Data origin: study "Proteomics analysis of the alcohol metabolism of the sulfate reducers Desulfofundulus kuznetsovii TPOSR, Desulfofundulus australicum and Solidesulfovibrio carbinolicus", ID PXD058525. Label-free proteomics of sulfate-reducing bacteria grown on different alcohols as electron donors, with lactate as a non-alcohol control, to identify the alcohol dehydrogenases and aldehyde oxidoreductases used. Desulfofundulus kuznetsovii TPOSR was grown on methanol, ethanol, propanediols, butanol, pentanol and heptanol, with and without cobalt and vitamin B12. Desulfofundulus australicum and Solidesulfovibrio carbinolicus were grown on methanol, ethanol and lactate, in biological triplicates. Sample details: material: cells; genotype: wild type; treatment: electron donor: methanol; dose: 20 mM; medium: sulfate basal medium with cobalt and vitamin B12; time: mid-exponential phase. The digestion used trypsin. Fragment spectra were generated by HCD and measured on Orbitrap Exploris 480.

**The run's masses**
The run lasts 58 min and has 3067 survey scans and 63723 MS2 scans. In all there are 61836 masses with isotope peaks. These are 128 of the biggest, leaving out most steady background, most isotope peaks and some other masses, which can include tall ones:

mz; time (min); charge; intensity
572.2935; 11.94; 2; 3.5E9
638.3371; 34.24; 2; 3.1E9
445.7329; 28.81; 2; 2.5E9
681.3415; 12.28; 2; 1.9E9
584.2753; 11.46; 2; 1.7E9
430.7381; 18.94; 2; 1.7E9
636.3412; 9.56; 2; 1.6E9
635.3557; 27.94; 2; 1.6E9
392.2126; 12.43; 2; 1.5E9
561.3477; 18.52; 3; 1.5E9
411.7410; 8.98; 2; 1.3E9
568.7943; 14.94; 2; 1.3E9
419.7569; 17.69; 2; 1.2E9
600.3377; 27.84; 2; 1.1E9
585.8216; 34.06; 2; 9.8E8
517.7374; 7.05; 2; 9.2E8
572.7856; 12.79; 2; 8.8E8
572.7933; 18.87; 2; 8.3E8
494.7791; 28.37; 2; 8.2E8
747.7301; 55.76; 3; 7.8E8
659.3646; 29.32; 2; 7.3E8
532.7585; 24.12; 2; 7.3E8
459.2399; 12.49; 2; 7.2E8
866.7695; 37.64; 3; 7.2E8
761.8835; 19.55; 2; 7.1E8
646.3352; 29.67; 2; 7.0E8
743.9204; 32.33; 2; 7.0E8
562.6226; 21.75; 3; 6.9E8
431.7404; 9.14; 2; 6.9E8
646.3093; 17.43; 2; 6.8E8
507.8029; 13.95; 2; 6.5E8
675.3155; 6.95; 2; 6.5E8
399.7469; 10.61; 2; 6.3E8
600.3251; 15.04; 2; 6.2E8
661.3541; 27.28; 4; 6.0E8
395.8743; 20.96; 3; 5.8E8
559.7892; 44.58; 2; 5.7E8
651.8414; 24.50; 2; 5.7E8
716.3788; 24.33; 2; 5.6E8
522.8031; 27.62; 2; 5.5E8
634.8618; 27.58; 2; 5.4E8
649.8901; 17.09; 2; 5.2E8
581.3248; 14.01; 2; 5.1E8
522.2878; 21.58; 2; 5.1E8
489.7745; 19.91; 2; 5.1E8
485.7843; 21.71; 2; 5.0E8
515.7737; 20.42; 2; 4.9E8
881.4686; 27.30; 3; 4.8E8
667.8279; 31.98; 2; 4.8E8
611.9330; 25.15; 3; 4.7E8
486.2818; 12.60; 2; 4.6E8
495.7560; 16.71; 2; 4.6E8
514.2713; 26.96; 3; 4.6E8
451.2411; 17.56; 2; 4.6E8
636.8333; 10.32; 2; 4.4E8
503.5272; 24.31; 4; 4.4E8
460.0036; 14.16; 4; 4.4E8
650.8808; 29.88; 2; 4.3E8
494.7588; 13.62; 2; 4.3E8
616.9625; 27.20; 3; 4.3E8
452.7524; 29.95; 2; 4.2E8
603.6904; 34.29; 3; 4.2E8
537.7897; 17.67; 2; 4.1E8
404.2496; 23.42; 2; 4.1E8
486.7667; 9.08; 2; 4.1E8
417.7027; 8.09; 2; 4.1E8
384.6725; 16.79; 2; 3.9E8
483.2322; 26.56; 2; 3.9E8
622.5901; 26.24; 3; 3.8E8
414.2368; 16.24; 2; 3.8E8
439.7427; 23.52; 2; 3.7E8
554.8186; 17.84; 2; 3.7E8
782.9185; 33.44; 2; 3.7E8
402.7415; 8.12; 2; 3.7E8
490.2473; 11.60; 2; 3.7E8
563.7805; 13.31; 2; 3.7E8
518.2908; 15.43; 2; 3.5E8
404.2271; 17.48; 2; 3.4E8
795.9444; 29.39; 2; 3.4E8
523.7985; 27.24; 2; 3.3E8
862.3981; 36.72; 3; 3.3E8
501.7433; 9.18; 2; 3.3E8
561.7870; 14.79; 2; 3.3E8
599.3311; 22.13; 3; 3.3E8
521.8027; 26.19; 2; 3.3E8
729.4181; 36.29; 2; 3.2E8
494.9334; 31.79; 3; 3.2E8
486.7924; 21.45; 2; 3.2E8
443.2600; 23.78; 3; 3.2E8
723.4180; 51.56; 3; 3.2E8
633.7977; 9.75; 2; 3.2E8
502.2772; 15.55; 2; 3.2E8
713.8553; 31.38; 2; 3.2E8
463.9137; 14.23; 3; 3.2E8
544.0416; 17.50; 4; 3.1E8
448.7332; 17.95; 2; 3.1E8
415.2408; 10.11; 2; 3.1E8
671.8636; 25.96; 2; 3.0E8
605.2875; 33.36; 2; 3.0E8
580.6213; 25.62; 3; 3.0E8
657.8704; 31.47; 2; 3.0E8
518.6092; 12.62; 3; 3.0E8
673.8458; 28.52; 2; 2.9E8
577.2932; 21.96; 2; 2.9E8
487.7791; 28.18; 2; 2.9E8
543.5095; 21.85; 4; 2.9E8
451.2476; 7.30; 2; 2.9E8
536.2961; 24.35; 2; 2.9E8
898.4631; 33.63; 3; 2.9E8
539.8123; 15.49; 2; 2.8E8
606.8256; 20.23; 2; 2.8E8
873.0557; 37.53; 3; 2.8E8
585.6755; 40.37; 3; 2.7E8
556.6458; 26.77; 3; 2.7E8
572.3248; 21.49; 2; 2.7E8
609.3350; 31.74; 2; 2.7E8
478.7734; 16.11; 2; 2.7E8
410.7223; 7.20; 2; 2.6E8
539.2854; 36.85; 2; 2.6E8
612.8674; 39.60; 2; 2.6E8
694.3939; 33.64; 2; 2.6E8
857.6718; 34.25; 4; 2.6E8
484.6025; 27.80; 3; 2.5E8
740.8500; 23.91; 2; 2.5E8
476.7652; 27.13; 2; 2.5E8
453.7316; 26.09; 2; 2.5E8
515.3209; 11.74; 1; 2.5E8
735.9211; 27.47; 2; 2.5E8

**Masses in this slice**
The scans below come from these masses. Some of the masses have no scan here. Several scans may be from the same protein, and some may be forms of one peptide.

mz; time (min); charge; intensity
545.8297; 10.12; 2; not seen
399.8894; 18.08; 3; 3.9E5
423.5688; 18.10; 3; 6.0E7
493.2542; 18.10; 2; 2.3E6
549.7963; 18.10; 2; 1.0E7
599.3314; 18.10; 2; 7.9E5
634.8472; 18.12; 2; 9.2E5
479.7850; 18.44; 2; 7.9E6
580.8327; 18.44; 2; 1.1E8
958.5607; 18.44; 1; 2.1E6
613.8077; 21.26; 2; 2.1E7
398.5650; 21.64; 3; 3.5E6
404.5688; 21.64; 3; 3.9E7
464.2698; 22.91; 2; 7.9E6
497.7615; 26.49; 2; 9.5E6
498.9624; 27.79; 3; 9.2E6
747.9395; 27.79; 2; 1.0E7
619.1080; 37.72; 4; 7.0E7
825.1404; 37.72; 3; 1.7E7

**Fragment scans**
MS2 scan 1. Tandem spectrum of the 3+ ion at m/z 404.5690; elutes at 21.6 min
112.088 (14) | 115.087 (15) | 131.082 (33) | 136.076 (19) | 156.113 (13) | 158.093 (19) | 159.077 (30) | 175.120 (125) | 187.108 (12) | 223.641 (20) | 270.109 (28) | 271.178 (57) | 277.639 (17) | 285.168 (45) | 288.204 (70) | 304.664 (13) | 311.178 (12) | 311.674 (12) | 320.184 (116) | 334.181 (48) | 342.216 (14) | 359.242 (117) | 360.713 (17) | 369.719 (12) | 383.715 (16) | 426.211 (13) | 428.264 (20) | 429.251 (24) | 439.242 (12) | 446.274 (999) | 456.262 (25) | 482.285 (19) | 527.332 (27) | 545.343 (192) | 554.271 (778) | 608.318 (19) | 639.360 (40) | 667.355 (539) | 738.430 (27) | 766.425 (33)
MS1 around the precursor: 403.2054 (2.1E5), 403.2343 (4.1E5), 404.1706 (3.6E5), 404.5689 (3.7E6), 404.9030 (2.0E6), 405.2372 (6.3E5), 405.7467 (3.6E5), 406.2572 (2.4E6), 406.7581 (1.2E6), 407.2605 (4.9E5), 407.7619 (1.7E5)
Identified fragments: 112.09 [Imm-R-17], 131.08 [int SA-28], 158.09 [y1-17], 159.08 [int SA], 175.12 [y1], 187.11 [int VS], 223.64 [y4(2+)], 270.11 [int PGD], 271.18 [y2-17], 277.64 [b6(2+)], 285.17 [b3], 288.20 [y2], 334.18 [b7(2+)], 342.22 [y3-17], 359.24 [y3], 383.72 [b8(2+)], 426.21 [int RPGD], 428.26 [y4-18], 429.25 [y4-17], 439.24 [b5], 446.27 [y4], 527.33 [y5-18], 545.34 [y5], 554.27 [b6], 639.36 [a7], 667.36 [b7], 738.43 [a8], 766.43 [b8]
Sequence: GARPGDLVSAIR
Conf.: very strong, 99%
From: Heterodisulfide reductase subunit E (C3Y92_17690, A0A4P6HNY6, Solidesulfovibrio carbinolicus)

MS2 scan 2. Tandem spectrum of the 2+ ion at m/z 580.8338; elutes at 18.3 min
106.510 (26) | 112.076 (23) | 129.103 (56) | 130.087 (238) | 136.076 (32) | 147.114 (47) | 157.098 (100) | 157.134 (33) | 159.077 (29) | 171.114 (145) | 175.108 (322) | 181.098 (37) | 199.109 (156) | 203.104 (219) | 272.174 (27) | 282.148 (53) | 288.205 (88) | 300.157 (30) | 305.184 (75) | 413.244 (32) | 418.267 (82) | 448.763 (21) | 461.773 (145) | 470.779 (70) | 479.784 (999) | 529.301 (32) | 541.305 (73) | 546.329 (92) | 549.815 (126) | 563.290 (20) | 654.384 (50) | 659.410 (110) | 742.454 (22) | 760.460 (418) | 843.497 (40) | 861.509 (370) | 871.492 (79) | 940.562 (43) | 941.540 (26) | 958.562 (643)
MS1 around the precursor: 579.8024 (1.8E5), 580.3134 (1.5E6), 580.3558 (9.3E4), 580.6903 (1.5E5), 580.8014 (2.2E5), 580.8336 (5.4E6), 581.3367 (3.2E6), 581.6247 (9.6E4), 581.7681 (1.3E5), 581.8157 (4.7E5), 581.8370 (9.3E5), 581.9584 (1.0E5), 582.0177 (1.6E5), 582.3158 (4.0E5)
Identified fragments: 129.10 [y1-18], 130.09 [y1-17], 147.11 [y1], 159.08 [int GT], 171.11 [int IG], 175.11 [a2], 181.10 [int TP-18], 199.11 [int TP], 203.10 [b2], 282.15 [b3-18], 300.16 [b3], 305.18 [y3], 413.24 [int PTTL], 418.27 [y4], 470.78 [y9-18(2+)], 479.78 [y9(2+)], 529.30 [y5-17], 546.33 [y5], 654.38 [int PTTLQI], 659.41 [y6], 742.45 [y7-18], 760.46 [y7], 843.50 [y8-18], 861.51 [y8], 941.54 [y9-17], 958.56 [y9]
Sequence: TTPTTLQIGTK
Conf.: very strong, 99%
From: Heterodisulfide reductase subunit E (C3Y92_17690, A0A4P6HNY6, Solidesulfovibrio carbinolicus)

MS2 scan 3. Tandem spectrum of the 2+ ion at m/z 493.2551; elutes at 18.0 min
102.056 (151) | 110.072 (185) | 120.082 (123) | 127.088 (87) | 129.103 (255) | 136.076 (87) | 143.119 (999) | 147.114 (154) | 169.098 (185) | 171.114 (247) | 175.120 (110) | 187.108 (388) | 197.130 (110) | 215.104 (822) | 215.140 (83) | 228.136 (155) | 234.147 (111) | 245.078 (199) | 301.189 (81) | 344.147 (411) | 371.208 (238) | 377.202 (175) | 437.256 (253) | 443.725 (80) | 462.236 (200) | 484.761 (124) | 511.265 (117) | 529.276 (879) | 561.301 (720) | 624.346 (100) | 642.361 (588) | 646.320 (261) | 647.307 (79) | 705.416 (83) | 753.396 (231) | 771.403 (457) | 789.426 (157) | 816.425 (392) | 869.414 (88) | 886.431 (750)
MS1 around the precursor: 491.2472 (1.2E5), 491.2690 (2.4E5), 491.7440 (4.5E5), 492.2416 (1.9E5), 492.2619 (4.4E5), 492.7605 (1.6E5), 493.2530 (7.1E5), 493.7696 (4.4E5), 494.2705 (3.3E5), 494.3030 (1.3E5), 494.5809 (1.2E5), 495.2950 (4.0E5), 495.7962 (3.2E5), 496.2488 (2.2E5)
Identified fragments: 102.06 [Imm-E], 110.07 [Imm-H], 129.10 [y1-18], 143.12 [int IG-28], 147.11 [y1], 171.11 [int IG], 187.11 [a2], 215.10 [b2], 234.15 [y2], 245.08 [int DE], 344.15 [b3], 371.21 [y3], 377.20 [y7-18(2+)], 511.27 [y5-18], 529.28 [y5], 624.35 [y6-18], 642.36 [y6], 753.40 [y7-18], 771.40 [y7], 886.43 [y8]
Sequence: VDEIGTHSK
Conf.: very strong, 99%
From: Heterodisulfide reductase subunit E (C3Y92_17690, A0A4P6HNY6, Solidesulfovibrio carbinolicus)

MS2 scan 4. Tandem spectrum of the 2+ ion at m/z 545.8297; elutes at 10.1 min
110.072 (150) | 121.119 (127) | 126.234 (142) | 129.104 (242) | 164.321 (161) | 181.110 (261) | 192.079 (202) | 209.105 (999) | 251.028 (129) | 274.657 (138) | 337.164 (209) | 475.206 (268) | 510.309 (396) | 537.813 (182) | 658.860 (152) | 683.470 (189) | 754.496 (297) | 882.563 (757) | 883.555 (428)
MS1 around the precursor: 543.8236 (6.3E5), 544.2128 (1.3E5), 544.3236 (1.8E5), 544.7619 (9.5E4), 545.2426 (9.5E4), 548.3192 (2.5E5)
Identified fragments: 110.07 [Imm-H], 129.10 [y1-18], 181.11 [a2], 209.11 [b2], 337.16 [b3], 510.31 [y9(2+)], 683.47 [y6], 754.50 [y7], 882.56 [y8]
Sequence: AHQAGRLPLK
Conf.: strong, 90%
From: Heterodisulfide reductase subunit E (C3Y92_17690, A0A4P6HNY6, Solidesulfovibrio carbinolicus)

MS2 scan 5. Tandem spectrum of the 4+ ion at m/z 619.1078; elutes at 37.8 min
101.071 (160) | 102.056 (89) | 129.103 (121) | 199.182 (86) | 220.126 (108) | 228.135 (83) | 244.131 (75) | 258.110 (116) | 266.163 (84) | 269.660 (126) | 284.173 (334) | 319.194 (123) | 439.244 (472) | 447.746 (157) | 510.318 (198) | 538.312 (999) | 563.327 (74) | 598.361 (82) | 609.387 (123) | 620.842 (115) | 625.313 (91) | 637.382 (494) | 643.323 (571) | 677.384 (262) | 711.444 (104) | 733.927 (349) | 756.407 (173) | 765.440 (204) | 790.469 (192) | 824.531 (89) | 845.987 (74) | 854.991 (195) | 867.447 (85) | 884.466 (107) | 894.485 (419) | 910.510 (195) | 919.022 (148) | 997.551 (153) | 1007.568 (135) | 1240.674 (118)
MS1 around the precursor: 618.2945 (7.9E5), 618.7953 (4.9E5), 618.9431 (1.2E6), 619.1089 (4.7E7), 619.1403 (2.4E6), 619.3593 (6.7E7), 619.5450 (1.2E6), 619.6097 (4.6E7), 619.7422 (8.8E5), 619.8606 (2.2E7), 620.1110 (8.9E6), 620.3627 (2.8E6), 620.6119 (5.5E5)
Identified fragments: 101.07 [Imm-Q], 102.06 [Imm-E], 129.10 [y1-18], 220.13 [b4(2+)], 228.14 [int QV], 244.13 [int DK], 258.11 [int QE], 266.16 [y2-18], 269.66 [b5(2+)], 284.17 [y2], 319.19 [b6(2+)], 439.24 [b4], 447.75 [b8(2+)], 510.32 [a5], 538.31 [b5], 563.33 [y9(2+)], 609.39 [a6], 620.84 [y10(2+)], 625.31 [y5-18], 637.38 [b6], 643.32 [y5], 677.38 [y11(2+)], 733.93 [y12(2+)], 756.41 [y6], 765.44 [b7], 790.47 [y13(2+)], 845.99 [y14-18(2+)], 854.99 [y14(2+)], 867.45 [y7-17], 884.47 [y7], 894.49 [b8], 910.51 [y15-17(2+)], 919.02 [y15(2+)], 997.55 [y8], 1007.57 [b9], 1240.67 [y10]
Sequence: RGPQVVQELLIDKLQLPFDHK
Conf.: very strong, 99%
From: L-aspartate oxidase (nadB, A0A4P6HL14, Solidesulfovibrio carbinolicus)

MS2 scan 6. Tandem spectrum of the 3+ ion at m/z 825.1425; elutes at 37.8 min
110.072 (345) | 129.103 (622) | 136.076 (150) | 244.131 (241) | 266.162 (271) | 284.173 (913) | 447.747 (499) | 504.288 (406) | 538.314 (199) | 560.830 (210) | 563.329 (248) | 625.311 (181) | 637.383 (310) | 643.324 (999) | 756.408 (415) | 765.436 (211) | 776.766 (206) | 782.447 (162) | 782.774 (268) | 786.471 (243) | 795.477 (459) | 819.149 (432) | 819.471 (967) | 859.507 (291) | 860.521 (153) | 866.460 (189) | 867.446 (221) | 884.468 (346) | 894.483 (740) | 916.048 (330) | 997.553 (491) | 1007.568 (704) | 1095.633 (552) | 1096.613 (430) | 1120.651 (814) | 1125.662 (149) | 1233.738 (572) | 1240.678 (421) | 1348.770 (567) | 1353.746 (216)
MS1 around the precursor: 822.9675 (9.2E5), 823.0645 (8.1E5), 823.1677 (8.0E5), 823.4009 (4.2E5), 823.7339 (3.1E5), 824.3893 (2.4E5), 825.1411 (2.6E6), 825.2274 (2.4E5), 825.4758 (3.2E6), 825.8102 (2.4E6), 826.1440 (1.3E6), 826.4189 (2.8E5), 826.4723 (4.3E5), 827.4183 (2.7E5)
Same neutral mass as scan 5, in a different charge state and at about the same time. Shared peaks include scan 5's b9, y2, y5, y6, y7, y8, y9(2+) and y10.
Identified fragments: 110.07 [Imm-H], 129.10 [y1-18], 244.13 [int DK], 266.16 [y2-18], 284.17 [y2], 447.75 [b8(2+)], 504.29 [b9(2+)], 538.31 [b5], 560.83 [b10(2+)], 563.33 [y9(2+)], 625.31 [y5-18], 637.38 [b6], 643.32 [y5], 756.41 [y6], 765.44 [b7], 786.47 [b14-18(2+)], 795.48 [b14(2+)], 819.47 [parent-17(3+)], 859.51 [b15(2+)], 866.46 [y7-18], 867.45 [y7-17], 884.47 [y7], 894.48 [b8], 916.05 [b16(2+)], 997.55 [y8], 1007.57 [b9], 1095.63 [b19(2+)], 1120.65 [b10], 1233.74 [b11], 1240.68 [y10], 1348.77 [b12]
Sequence: RGPQVVQELLIDKLQLPFDHK
Conf.: very strong, 99%
From: L-aspartate oxidase (nadB, A0A4P6HL14, Solidesulfovibrio carbinolicus)

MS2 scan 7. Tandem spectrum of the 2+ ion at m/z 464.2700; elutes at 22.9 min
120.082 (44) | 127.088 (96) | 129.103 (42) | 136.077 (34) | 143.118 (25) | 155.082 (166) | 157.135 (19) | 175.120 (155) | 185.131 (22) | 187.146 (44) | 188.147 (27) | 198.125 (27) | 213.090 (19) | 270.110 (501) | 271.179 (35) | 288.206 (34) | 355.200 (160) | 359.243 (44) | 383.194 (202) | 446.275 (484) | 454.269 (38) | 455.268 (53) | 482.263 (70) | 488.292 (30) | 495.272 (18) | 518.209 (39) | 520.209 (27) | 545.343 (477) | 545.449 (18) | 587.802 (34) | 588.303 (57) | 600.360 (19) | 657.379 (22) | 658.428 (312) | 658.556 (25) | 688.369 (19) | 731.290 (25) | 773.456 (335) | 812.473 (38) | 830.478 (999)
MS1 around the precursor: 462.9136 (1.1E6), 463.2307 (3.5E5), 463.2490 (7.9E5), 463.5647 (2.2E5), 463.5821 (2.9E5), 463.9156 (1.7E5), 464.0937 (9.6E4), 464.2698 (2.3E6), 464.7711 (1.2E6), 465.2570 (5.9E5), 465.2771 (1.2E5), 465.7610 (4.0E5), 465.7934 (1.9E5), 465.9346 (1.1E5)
Relative to scan 1, this peptide measures about 284.16 Da lighter. The peaks in common include scan 1's y1, y2, y3, y4 and y5. Shifted by that mass: that scan's b5 to 155.08 (b2 here), b6 to 270.11 (b3 here), b7 to 383.19 (b4 here), b8 to 482.26 (b5 here).
Identified fragments: 127.09 [a2], 155.08 [b2], 157.14 [int AI-28], 175.12 [y1], 185.13 [int AI], 270.11 [b3], 271.18 [y2-17], 288.21 [y2], 355.20 [a4], 359.24 [y3], 383.19 [b4], 446.28 [y4], 454.27 [a5], 455.27 [parent-18(2+)], 482.26 [b5], 545.34 [y5], 658.43 [y6], 773.46 [y7], 812.47 [y8-18], 830.48 [y8]
Sequence: PGDLVSAIR
Conf.: very strong, 99%
From: Heterodisulfide reductase subunit E (C3Y92_17690, A0A4P6HNY6, Solidesulfovibrio carbinolicus)

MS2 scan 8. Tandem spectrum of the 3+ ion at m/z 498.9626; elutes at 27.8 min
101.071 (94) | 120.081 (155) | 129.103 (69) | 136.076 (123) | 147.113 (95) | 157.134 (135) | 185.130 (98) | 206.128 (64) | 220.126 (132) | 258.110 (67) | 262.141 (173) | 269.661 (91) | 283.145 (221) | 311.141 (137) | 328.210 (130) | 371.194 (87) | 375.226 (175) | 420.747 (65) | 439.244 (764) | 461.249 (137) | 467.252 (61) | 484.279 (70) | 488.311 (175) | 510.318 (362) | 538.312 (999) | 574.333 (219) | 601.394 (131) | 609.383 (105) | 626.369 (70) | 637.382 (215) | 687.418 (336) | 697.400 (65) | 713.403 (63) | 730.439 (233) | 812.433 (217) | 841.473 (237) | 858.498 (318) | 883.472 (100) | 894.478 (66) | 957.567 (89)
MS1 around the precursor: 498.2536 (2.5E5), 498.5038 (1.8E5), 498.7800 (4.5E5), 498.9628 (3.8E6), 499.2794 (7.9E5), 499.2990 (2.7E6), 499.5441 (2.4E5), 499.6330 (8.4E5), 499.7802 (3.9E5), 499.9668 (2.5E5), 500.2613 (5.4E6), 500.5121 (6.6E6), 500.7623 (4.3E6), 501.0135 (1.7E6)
Against scan 5, this peptide measures about 978.54 Da lighter. Shared peaks include that scan's b4, b4(2+), b5, b5(2+), b6 and b8. Moved by the same mass: scan 5's y10 to 262.14 (y2 here).
Identified fragments: 101.07 [Imm-Q], 129.10 [y1-18], 147.11 [y1], 220.13 [b4(2+)], 258.11 [int QE], 262.14 [y2], 269.66 [b5(2+)], 371.19 [int QEL], 375.23 [y3], 420.75 [y7-18(2+)], 439.24 [b4], 484.28 [int QELL], 488.31 [y4], 510.32 [a5], 538.31 [b5], 601.39 [y5], 609.38 [a6], 637.38 [b6], 730.44 [y6], 841.47 [y7-17], 858.50 [y7], 894.48 [b8], 957.57 [y8]
Sequence: RGPQVVQELLIDK
Conf.: very strong, 99%
From: L-aspartate oxidase (nadB, A0A4P6HL14, Solidesulfovibrio carbinolicus)

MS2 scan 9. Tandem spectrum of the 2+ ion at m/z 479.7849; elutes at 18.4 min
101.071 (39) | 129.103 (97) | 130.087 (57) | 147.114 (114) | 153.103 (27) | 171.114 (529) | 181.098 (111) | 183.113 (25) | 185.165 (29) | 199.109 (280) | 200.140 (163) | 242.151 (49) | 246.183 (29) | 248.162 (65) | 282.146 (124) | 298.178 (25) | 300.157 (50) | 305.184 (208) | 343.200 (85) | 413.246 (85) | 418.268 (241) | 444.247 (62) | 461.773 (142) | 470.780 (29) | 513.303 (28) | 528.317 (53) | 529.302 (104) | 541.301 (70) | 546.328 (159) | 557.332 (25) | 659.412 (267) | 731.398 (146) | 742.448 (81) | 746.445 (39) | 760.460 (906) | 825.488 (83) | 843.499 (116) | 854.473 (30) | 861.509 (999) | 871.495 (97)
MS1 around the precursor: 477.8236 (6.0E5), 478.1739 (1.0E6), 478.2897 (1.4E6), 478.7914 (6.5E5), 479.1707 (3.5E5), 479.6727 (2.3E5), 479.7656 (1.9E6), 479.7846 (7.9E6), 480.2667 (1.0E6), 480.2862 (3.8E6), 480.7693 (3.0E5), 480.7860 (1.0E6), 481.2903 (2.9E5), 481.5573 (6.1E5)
Relative to scan 2, the neutral mass is about 202.10 Da lighter. The two peak together, so the shorter may have broken off the longer in the ion source. Recurring here: that scan's y1, y3, y4, y5, y6, y7 and y8.
Identified fragments: 101.07 [Imm-Q], 129.10 [y1-18], 130.09 [y1-17], 147.11 [y1], 171.11 [a2], 181.10 [b2-18], 199.11 [b2], 242.15 [int LQ], 248.16 [y2], 282.15 [b3-18], 300.16 [b3], 305.18 [y3], 343.20 [int TLQ], 413.25 [b4], 418.27 [y4], 444.25 [int TTLQ], 470.78 [parent-18(2+)], 513.30 [a5], 528.32 [y5-18], 529.30 [y5-17], 541.30 [b5], 546.33 [y5], 659.41 [y6], 742.45 [y7-18], 760.46 [y7], 843.50 [y8-18], 861.51 [y8]
Sequence: PTTLQIGTK
Conf.: very strong, 99%
From: Heterodisulfide reductase subunit E (C3Y92_17690, A0A4P6HNY6, Solidesulfovibrio carbinolicus)

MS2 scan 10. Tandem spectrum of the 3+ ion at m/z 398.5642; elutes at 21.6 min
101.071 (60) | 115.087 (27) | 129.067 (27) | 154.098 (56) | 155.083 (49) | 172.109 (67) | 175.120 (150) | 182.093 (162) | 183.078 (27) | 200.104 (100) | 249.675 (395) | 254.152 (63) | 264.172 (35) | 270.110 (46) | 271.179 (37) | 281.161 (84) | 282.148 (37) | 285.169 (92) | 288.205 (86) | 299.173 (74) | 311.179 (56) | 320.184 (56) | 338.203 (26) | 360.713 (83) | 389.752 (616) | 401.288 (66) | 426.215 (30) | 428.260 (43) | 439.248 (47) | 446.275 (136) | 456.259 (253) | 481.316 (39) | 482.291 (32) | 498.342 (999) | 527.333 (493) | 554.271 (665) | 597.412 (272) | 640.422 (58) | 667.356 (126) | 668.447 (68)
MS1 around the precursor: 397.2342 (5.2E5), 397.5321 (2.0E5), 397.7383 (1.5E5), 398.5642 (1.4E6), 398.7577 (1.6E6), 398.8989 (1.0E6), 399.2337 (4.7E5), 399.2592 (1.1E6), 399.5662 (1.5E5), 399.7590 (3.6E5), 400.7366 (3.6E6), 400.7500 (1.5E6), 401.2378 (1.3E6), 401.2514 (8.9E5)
Relative to scan 1, the neutral mass is about 18.01 Da lighter. The peaks in common include scan 1's b3, b5, b6, b7, y1 and y2. Shifted by that mass: scan 1's y4 to 428.26, y5 to 527.33.
Identified fragments: 101.07 [a2], 129.07 [b2], 175.12 [y1], 254.15 [int S(-h2o)AI], 264.17 [y5(2+)], 270.11 [int PGD], 271.18 [y2-17], 285.17 [b3], 288.21 [y2], 426.22 [int RPGD], 428.26 [y4], 439.25 [b5], 527.33 [y5], 554.27 [b6], 640.42 [y6], 667.36 [b7]
Sequence: GARPGDLVS(-h2o)AIR
Conf.: weak, 60%
Alternative assignments: anything else [weak, 40%]
From: Heterodisulfide reductase subunit E (C3Y92_17690, A0A4P6HNY6, Solidesulfovibrio carbinolicus), if the peptide is right

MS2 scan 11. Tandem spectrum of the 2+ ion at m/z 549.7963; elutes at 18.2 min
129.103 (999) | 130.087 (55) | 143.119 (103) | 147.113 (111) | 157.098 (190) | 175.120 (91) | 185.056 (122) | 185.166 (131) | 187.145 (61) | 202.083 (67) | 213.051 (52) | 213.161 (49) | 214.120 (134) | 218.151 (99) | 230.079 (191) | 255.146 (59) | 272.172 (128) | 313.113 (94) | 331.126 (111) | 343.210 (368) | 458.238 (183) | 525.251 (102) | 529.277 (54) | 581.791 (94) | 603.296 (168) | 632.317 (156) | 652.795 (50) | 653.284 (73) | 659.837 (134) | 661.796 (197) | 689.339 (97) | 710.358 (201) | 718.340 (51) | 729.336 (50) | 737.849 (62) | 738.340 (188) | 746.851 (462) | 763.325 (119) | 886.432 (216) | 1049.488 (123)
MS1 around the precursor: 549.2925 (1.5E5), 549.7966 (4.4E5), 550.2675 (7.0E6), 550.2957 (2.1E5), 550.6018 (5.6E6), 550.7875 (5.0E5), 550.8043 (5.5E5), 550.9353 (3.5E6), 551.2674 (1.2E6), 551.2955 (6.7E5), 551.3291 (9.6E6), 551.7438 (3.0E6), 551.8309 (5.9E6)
Against scan 3, this peptide measures about 113.08 Da heavier. The two peak together, so the shorter may have broken off the longer in the ion source. Recurring here: scan 3's y1, y5 and y8.
Identified fragments: 129.10 [y1-18], 130.09 [y1-17], 147.11 [y1], 185.17 [a2], 213.16 [b2], 529.28 [y5], 710.36 [b7-18], 886.43 [y8]
Sequence: IVDEIGTHSK
Conf.: weak, 55%
Alternative assignments: anything else [weak, 45%]
From: Heterodisulfide reductase subunit E (C3Y92_17690, A0A4P6HNY6, Solidesulfovibrio carbinolicus), if the peptide is right

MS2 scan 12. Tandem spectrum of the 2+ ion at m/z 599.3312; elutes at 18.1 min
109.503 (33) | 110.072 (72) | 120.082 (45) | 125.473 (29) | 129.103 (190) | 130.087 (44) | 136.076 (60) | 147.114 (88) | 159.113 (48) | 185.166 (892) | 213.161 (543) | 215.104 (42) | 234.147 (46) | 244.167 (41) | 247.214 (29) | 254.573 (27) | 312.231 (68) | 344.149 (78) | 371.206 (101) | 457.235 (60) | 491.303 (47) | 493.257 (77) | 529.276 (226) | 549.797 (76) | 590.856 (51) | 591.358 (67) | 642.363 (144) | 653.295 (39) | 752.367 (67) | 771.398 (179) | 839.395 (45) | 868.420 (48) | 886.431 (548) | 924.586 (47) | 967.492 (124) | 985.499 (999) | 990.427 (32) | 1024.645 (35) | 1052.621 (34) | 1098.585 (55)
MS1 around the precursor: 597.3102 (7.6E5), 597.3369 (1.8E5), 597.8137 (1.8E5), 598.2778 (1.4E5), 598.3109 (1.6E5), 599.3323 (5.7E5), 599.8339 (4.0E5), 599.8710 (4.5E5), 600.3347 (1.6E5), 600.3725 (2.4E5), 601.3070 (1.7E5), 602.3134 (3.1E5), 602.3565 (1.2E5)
Compared with scan 3, the neutral mass is about 212.15 Da heavier. The two peak together, so the shorter may have broken off the longer in the ion source. Recurring here: scan 3's y1, y2, y3, y5, y6, y7 and y8.
Identified fragments: 110.07 [Imm-H], 129.10 [y1-18], 130.09 [y1-17], 147.11 [y1], 185.17 [a2], 213.16 [b2], 215.10 [int VD], 234.15 [y2], 312.23 [b3], 344.15 [int VDE], 371.21 [y3], 457.24 [int IVDE], 493.26 [y9(2+)], 529.28 [y5], 549.80 [y10(2+)], 642.36 [y6], 771.40 [y7], 868.42 [y8-18], 886.43 [y8], 967.49 [y9-18], 985.50 [y9], 1098.59 [y10]
Sequence: VIVDEIGTHSK
Conf.: very strong, 99%
From: Heterodisulfide reductase subunit E (C3Y92_17690, A0A4P6HNY6, Solidesulfovibrio carbinolicus)

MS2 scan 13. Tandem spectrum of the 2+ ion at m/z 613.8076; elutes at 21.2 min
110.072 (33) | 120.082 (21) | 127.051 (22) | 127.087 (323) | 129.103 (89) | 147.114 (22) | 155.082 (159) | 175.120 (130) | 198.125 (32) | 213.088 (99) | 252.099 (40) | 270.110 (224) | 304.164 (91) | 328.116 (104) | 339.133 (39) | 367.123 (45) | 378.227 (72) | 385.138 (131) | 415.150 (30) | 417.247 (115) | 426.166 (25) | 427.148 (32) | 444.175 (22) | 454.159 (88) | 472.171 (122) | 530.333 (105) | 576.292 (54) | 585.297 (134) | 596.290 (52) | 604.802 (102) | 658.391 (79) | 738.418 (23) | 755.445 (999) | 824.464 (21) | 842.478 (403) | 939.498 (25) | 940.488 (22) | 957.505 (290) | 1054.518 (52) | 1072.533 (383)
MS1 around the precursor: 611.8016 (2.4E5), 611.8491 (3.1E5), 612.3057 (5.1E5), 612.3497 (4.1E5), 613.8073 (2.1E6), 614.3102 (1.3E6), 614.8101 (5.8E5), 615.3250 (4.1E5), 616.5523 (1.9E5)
Identified fragments: 127.09 [a2], 155.08 [b2], 175.12 [y1], 213.09 [int PD], 252.10 [b3-18], 270.11 [b3], 304.16 [y2], 328.12 [int PDD], 367.12 [b4-18], 378.23 [y6(2+)], 385.14 [b4], 415.15 [int PDDS], 417.25 [y3], 444.18 [a5], 454.16 [b5-18], 472.17 [b5], 530.33 [y4], 576.29 [y10-18(2+)], 585.30 [y10(2+)], 604.80 [parent-18(2+)], 658.39 [y5], 738.42 [y6-17], 755.45 [y6], 824.46 [y7-18], 842.48 [y7], 939.50 [y8-18], 957.51 [y8], 1054.52 [y9-18], 1072.53 [y9]
Sequence: GPDDSPQLLER
Conf.: very strong, 99%
From: L-aspartate oxidase (nadB, A0A4P6HL14, Solidesulfovibrio carbinolicus)

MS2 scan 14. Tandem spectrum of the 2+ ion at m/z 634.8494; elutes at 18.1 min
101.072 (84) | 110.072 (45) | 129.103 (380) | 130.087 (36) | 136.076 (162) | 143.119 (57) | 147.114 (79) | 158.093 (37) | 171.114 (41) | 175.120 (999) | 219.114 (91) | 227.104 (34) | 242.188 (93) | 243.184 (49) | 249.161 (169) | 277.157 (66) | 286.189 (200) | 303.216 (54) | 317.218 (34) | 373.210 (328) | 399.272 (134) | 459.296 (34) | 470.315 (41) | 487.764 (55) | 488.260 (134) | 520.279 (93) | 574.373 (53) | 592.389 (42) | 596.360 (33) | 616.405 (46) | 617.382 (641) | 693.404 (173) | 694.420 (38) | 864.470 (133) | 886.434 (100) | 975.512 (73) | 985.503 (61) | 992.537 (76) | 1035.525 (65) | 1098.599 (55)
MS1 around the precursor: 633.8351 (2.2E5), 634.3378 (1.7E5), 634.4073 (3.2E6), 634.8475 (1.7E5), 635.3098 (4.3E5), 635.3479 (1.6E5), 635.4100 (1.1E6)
Relative to scan 12, the neutral mass is about 71.04 Da heavier. The two peak together, so the shorter may have broken off the longer in the ion source. Shared peaks include scan 12's y1, y8 and y9.
Identified fragments: 110.07 [Imm-H], 129.10 [y1-18], 130.09 [y1-17], 143.12 [a2], 147.11 [y1], 171.11 [b2], 886.43 [y8], 985.50 [y9]
Sequence: AVIVDEIGTHSK
Conf.: strong, 90%
From: Heterodisulfide reductase subunit E (C3Y92_17690, A0A4P6HNY6, Solidesulfovibrio carbinolicus)

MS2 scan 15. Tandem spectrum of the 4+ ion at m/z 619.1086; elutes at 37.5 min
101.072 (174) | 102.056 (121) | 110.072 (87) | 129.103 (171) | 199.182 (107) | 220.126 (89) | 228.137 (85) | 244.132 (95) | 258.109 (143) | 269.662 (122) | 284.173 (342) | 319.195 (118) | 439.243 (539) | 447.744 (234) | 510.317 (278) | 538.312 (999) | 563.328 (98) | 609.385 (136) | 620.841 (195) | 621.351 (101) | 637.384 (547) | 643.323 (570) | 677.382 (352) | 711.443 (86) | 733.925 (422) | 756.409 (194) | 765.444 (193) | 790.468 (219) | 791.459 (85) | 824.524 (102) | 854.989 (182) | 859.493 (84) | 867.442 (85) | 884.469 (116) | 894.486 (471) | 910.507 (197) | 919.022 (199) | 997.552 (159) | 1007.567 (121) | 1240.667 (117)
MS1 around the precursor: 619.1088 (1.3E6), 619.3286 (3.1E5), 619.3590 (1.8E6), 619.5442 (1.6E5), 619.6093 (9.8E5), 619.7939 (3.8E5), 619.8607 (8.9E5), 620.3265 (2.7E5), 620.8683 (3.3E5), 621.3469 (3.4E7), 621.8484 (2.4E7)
Same neutral mass as scan 6, at another charge and at about the same time. Shared peaks include that scan's b9, y2, y5, y6, y7, y8, y9(2+) and y10.
Identified fragments: 101.07 [Imm-Q], 102.06 [Imm-E], 110.07 [Imm-H], 129.10 [y1-18], 220.13 [b4(2+)], 228.14 [int QV], 244.13 [int DK], 258.11 [int QE], 269.66 [b5(2+)], 284.17 [y2], 319.20 [b6(2+)], 439.24 [b4], 447.74 [b8(2+)], 510.32 [a5], 538.31 [b5], 563.33 [y9(2+)], 609.39 [a6], 620.84 [y10(2+)], 637.38 [b6], 643.32 [y5], 677.38 [y11(2+)], 733.93 [y12(2+)], 756.41 [y6], 765.44 [b7], 790.47 [y13(2+)], 854.99 [y14(2+)], 867.44 [y7-17], 884.47 [y7], 894.49 [b8], 910.51 [y15-17(2+)], 919.02 [y15(2+)], 997.55 [y8], 1007.57 [b9], 1240.67 [y10]
Sequence: RGPQVVQELLIDKLQLPFDHK
Conf.: very strong, 99%
From: L-aspartate oxidase (nadB, A0A4P6HL14, Solidesulfovibrio carbinolicus)

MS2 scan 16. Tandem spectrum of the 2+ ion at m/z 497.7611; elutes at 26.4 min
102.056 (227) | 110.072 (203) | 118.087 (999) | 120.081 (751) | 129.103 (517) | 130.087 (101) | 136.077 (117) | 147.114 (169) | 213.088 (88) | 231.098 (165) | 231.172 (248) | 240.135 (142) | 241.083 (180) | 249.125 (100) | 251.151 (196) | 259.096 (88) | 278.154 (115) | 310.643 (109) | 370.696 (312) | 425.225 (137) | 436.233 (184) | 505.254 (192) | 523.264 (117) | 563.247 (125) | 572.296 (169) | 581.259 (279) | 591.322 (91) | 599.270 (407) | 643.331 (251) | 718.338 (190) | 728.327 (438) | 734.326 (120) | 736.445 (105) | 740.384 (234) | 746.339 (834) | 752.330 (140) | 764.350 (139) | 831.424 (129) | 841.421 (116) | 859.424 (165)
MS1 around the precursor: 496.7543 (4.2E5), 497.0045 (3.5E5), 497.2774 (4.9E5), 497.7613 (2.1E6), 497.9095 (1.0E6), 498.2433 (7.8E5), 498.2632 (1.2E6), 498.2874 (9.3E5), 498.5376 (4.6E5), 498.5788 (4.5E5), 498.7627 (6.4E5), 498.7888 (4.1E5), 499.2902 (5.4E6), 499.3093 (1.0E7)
Identified fragments: 102.06 [a1], 118.09 [y1], 120.08 [Imm-F], 231.10 [a2], 231.17 [y2], 241.08 [b2-18], 249.13 [int TF], 259.10 [b2], 599.27 [b5-18], 746.34 [b6-18], 764.35 [b6], 859.42 [b7-18]
Sequence: EEEKTFLV
Conf.: strong, 90%
From: Heterodisulfide reductase subunit E (C3Y92_17690, A0A4P6HNY6, Solidesulfovibrio carbinolicus)
Probable co-eluting peptide: HLAGGSDGGPAFFMK, 3+, precursor 497.91. Ions: 147.11 [y1], 251.15 [b2], 278.15 [y2], 425.23 [y3], 436.23 [b5], 523.26 [b6], 643.33 [y5], 740.38 [y6], 752.33 [b9]

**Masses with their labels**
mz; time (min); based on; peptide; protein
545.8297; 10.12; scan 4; AHQAGRLPLK; Heterodisulfide reductase subunit E (A0A4P6HNY6)
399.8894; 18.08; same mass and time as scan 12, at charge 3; VIVDEIGTHSK; Heterodisulfide reductase subunit E (A0A4P6HNY6)
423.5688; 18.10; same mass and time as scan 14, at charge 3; AVIVDEIGTHSK; Heterodisulfide reductase subunit E (A0A4P6HNY6)
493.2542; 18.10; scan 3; VDEIGTHSK; Heterodisulfide reductase subunit E (A0A4P6HNY6)
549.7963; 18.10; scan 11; IVDEIGTHSK (uncertain); Heterodisulfide reductase subunit E (A0A4P6HNY6), if the peptide is right
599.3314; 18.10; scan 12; VIVDEIGTHSK; Heterodisulfide reductase subunit E (A0A4P6HNY6)
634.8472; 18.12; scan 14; AVIVDEIGTHSK; Heterodisulfide reductase subunit E (A0A4P6HNY6)
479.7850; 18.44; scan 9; PTTLQIGTK; Heterodisulfide reductase subunit E (A0A4P6HNY6)
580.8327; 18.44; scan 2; TTPTTLQIGTK; Heterodisulfide reductase subunit E (A0A4P6HNY6)
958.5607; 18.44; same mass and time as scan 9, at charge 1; PTTLQIGTK; Heterodisulfide reductase subunit E (A0A4P6HNY6)
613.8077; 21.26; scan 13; GPDDSPQLLER; nadB
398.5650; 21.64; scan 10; GARPGDLVS(-h2o)AIR (uncertain); Heterodisulfide reductase subunit E (A0A4P6HNY6), if the peptide is right
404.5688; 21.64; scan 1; GARPGDLVSAIR; Heterodisulfide reductase subunit E (A0A4P6HNY6)
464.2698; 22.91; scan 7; PGDLVSAIR; Heterodisulfide reductase subunit E (A0A4P6HNY6)
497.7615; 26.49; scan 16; EEEKTFLV; Heterodisulfide reductase subunit E (A0A4P6HNY6)
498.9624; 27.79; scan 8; RGPQVVQELLIDK; nadB
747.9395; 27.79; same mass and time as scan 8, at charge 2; RGPQVVQELLIDK; nadB
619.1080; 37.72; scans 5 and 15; RGPQVVQELLIDKLQLPFDHK; nadB
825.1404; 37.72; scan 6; RGPQVVQELLIDKLQLPFDHK; nadB

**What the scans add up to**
- Scans 1, 2, 3, 4, 7, 9, 12, 14 and 16: 9 peptides of Heterodisulfide reductase subunit E (C3Y92_17690, A0A4P6HNY6, Solidesulfovibrio carbinolicus). These scans cover residues 85-96, 188-198, 210-221, 381-390 and 392-399 of its 399 residues. Scans 10 and 11 may belong here too.
- Scans 5, 6, 8, 13 and 15: 3 peptides of L-aspartate oxidase (nadB, A0A4P6HL14, Solidesulfovibrio carbinolicus). These scans cover residues 57-67 and 88-108 of its 526 residues.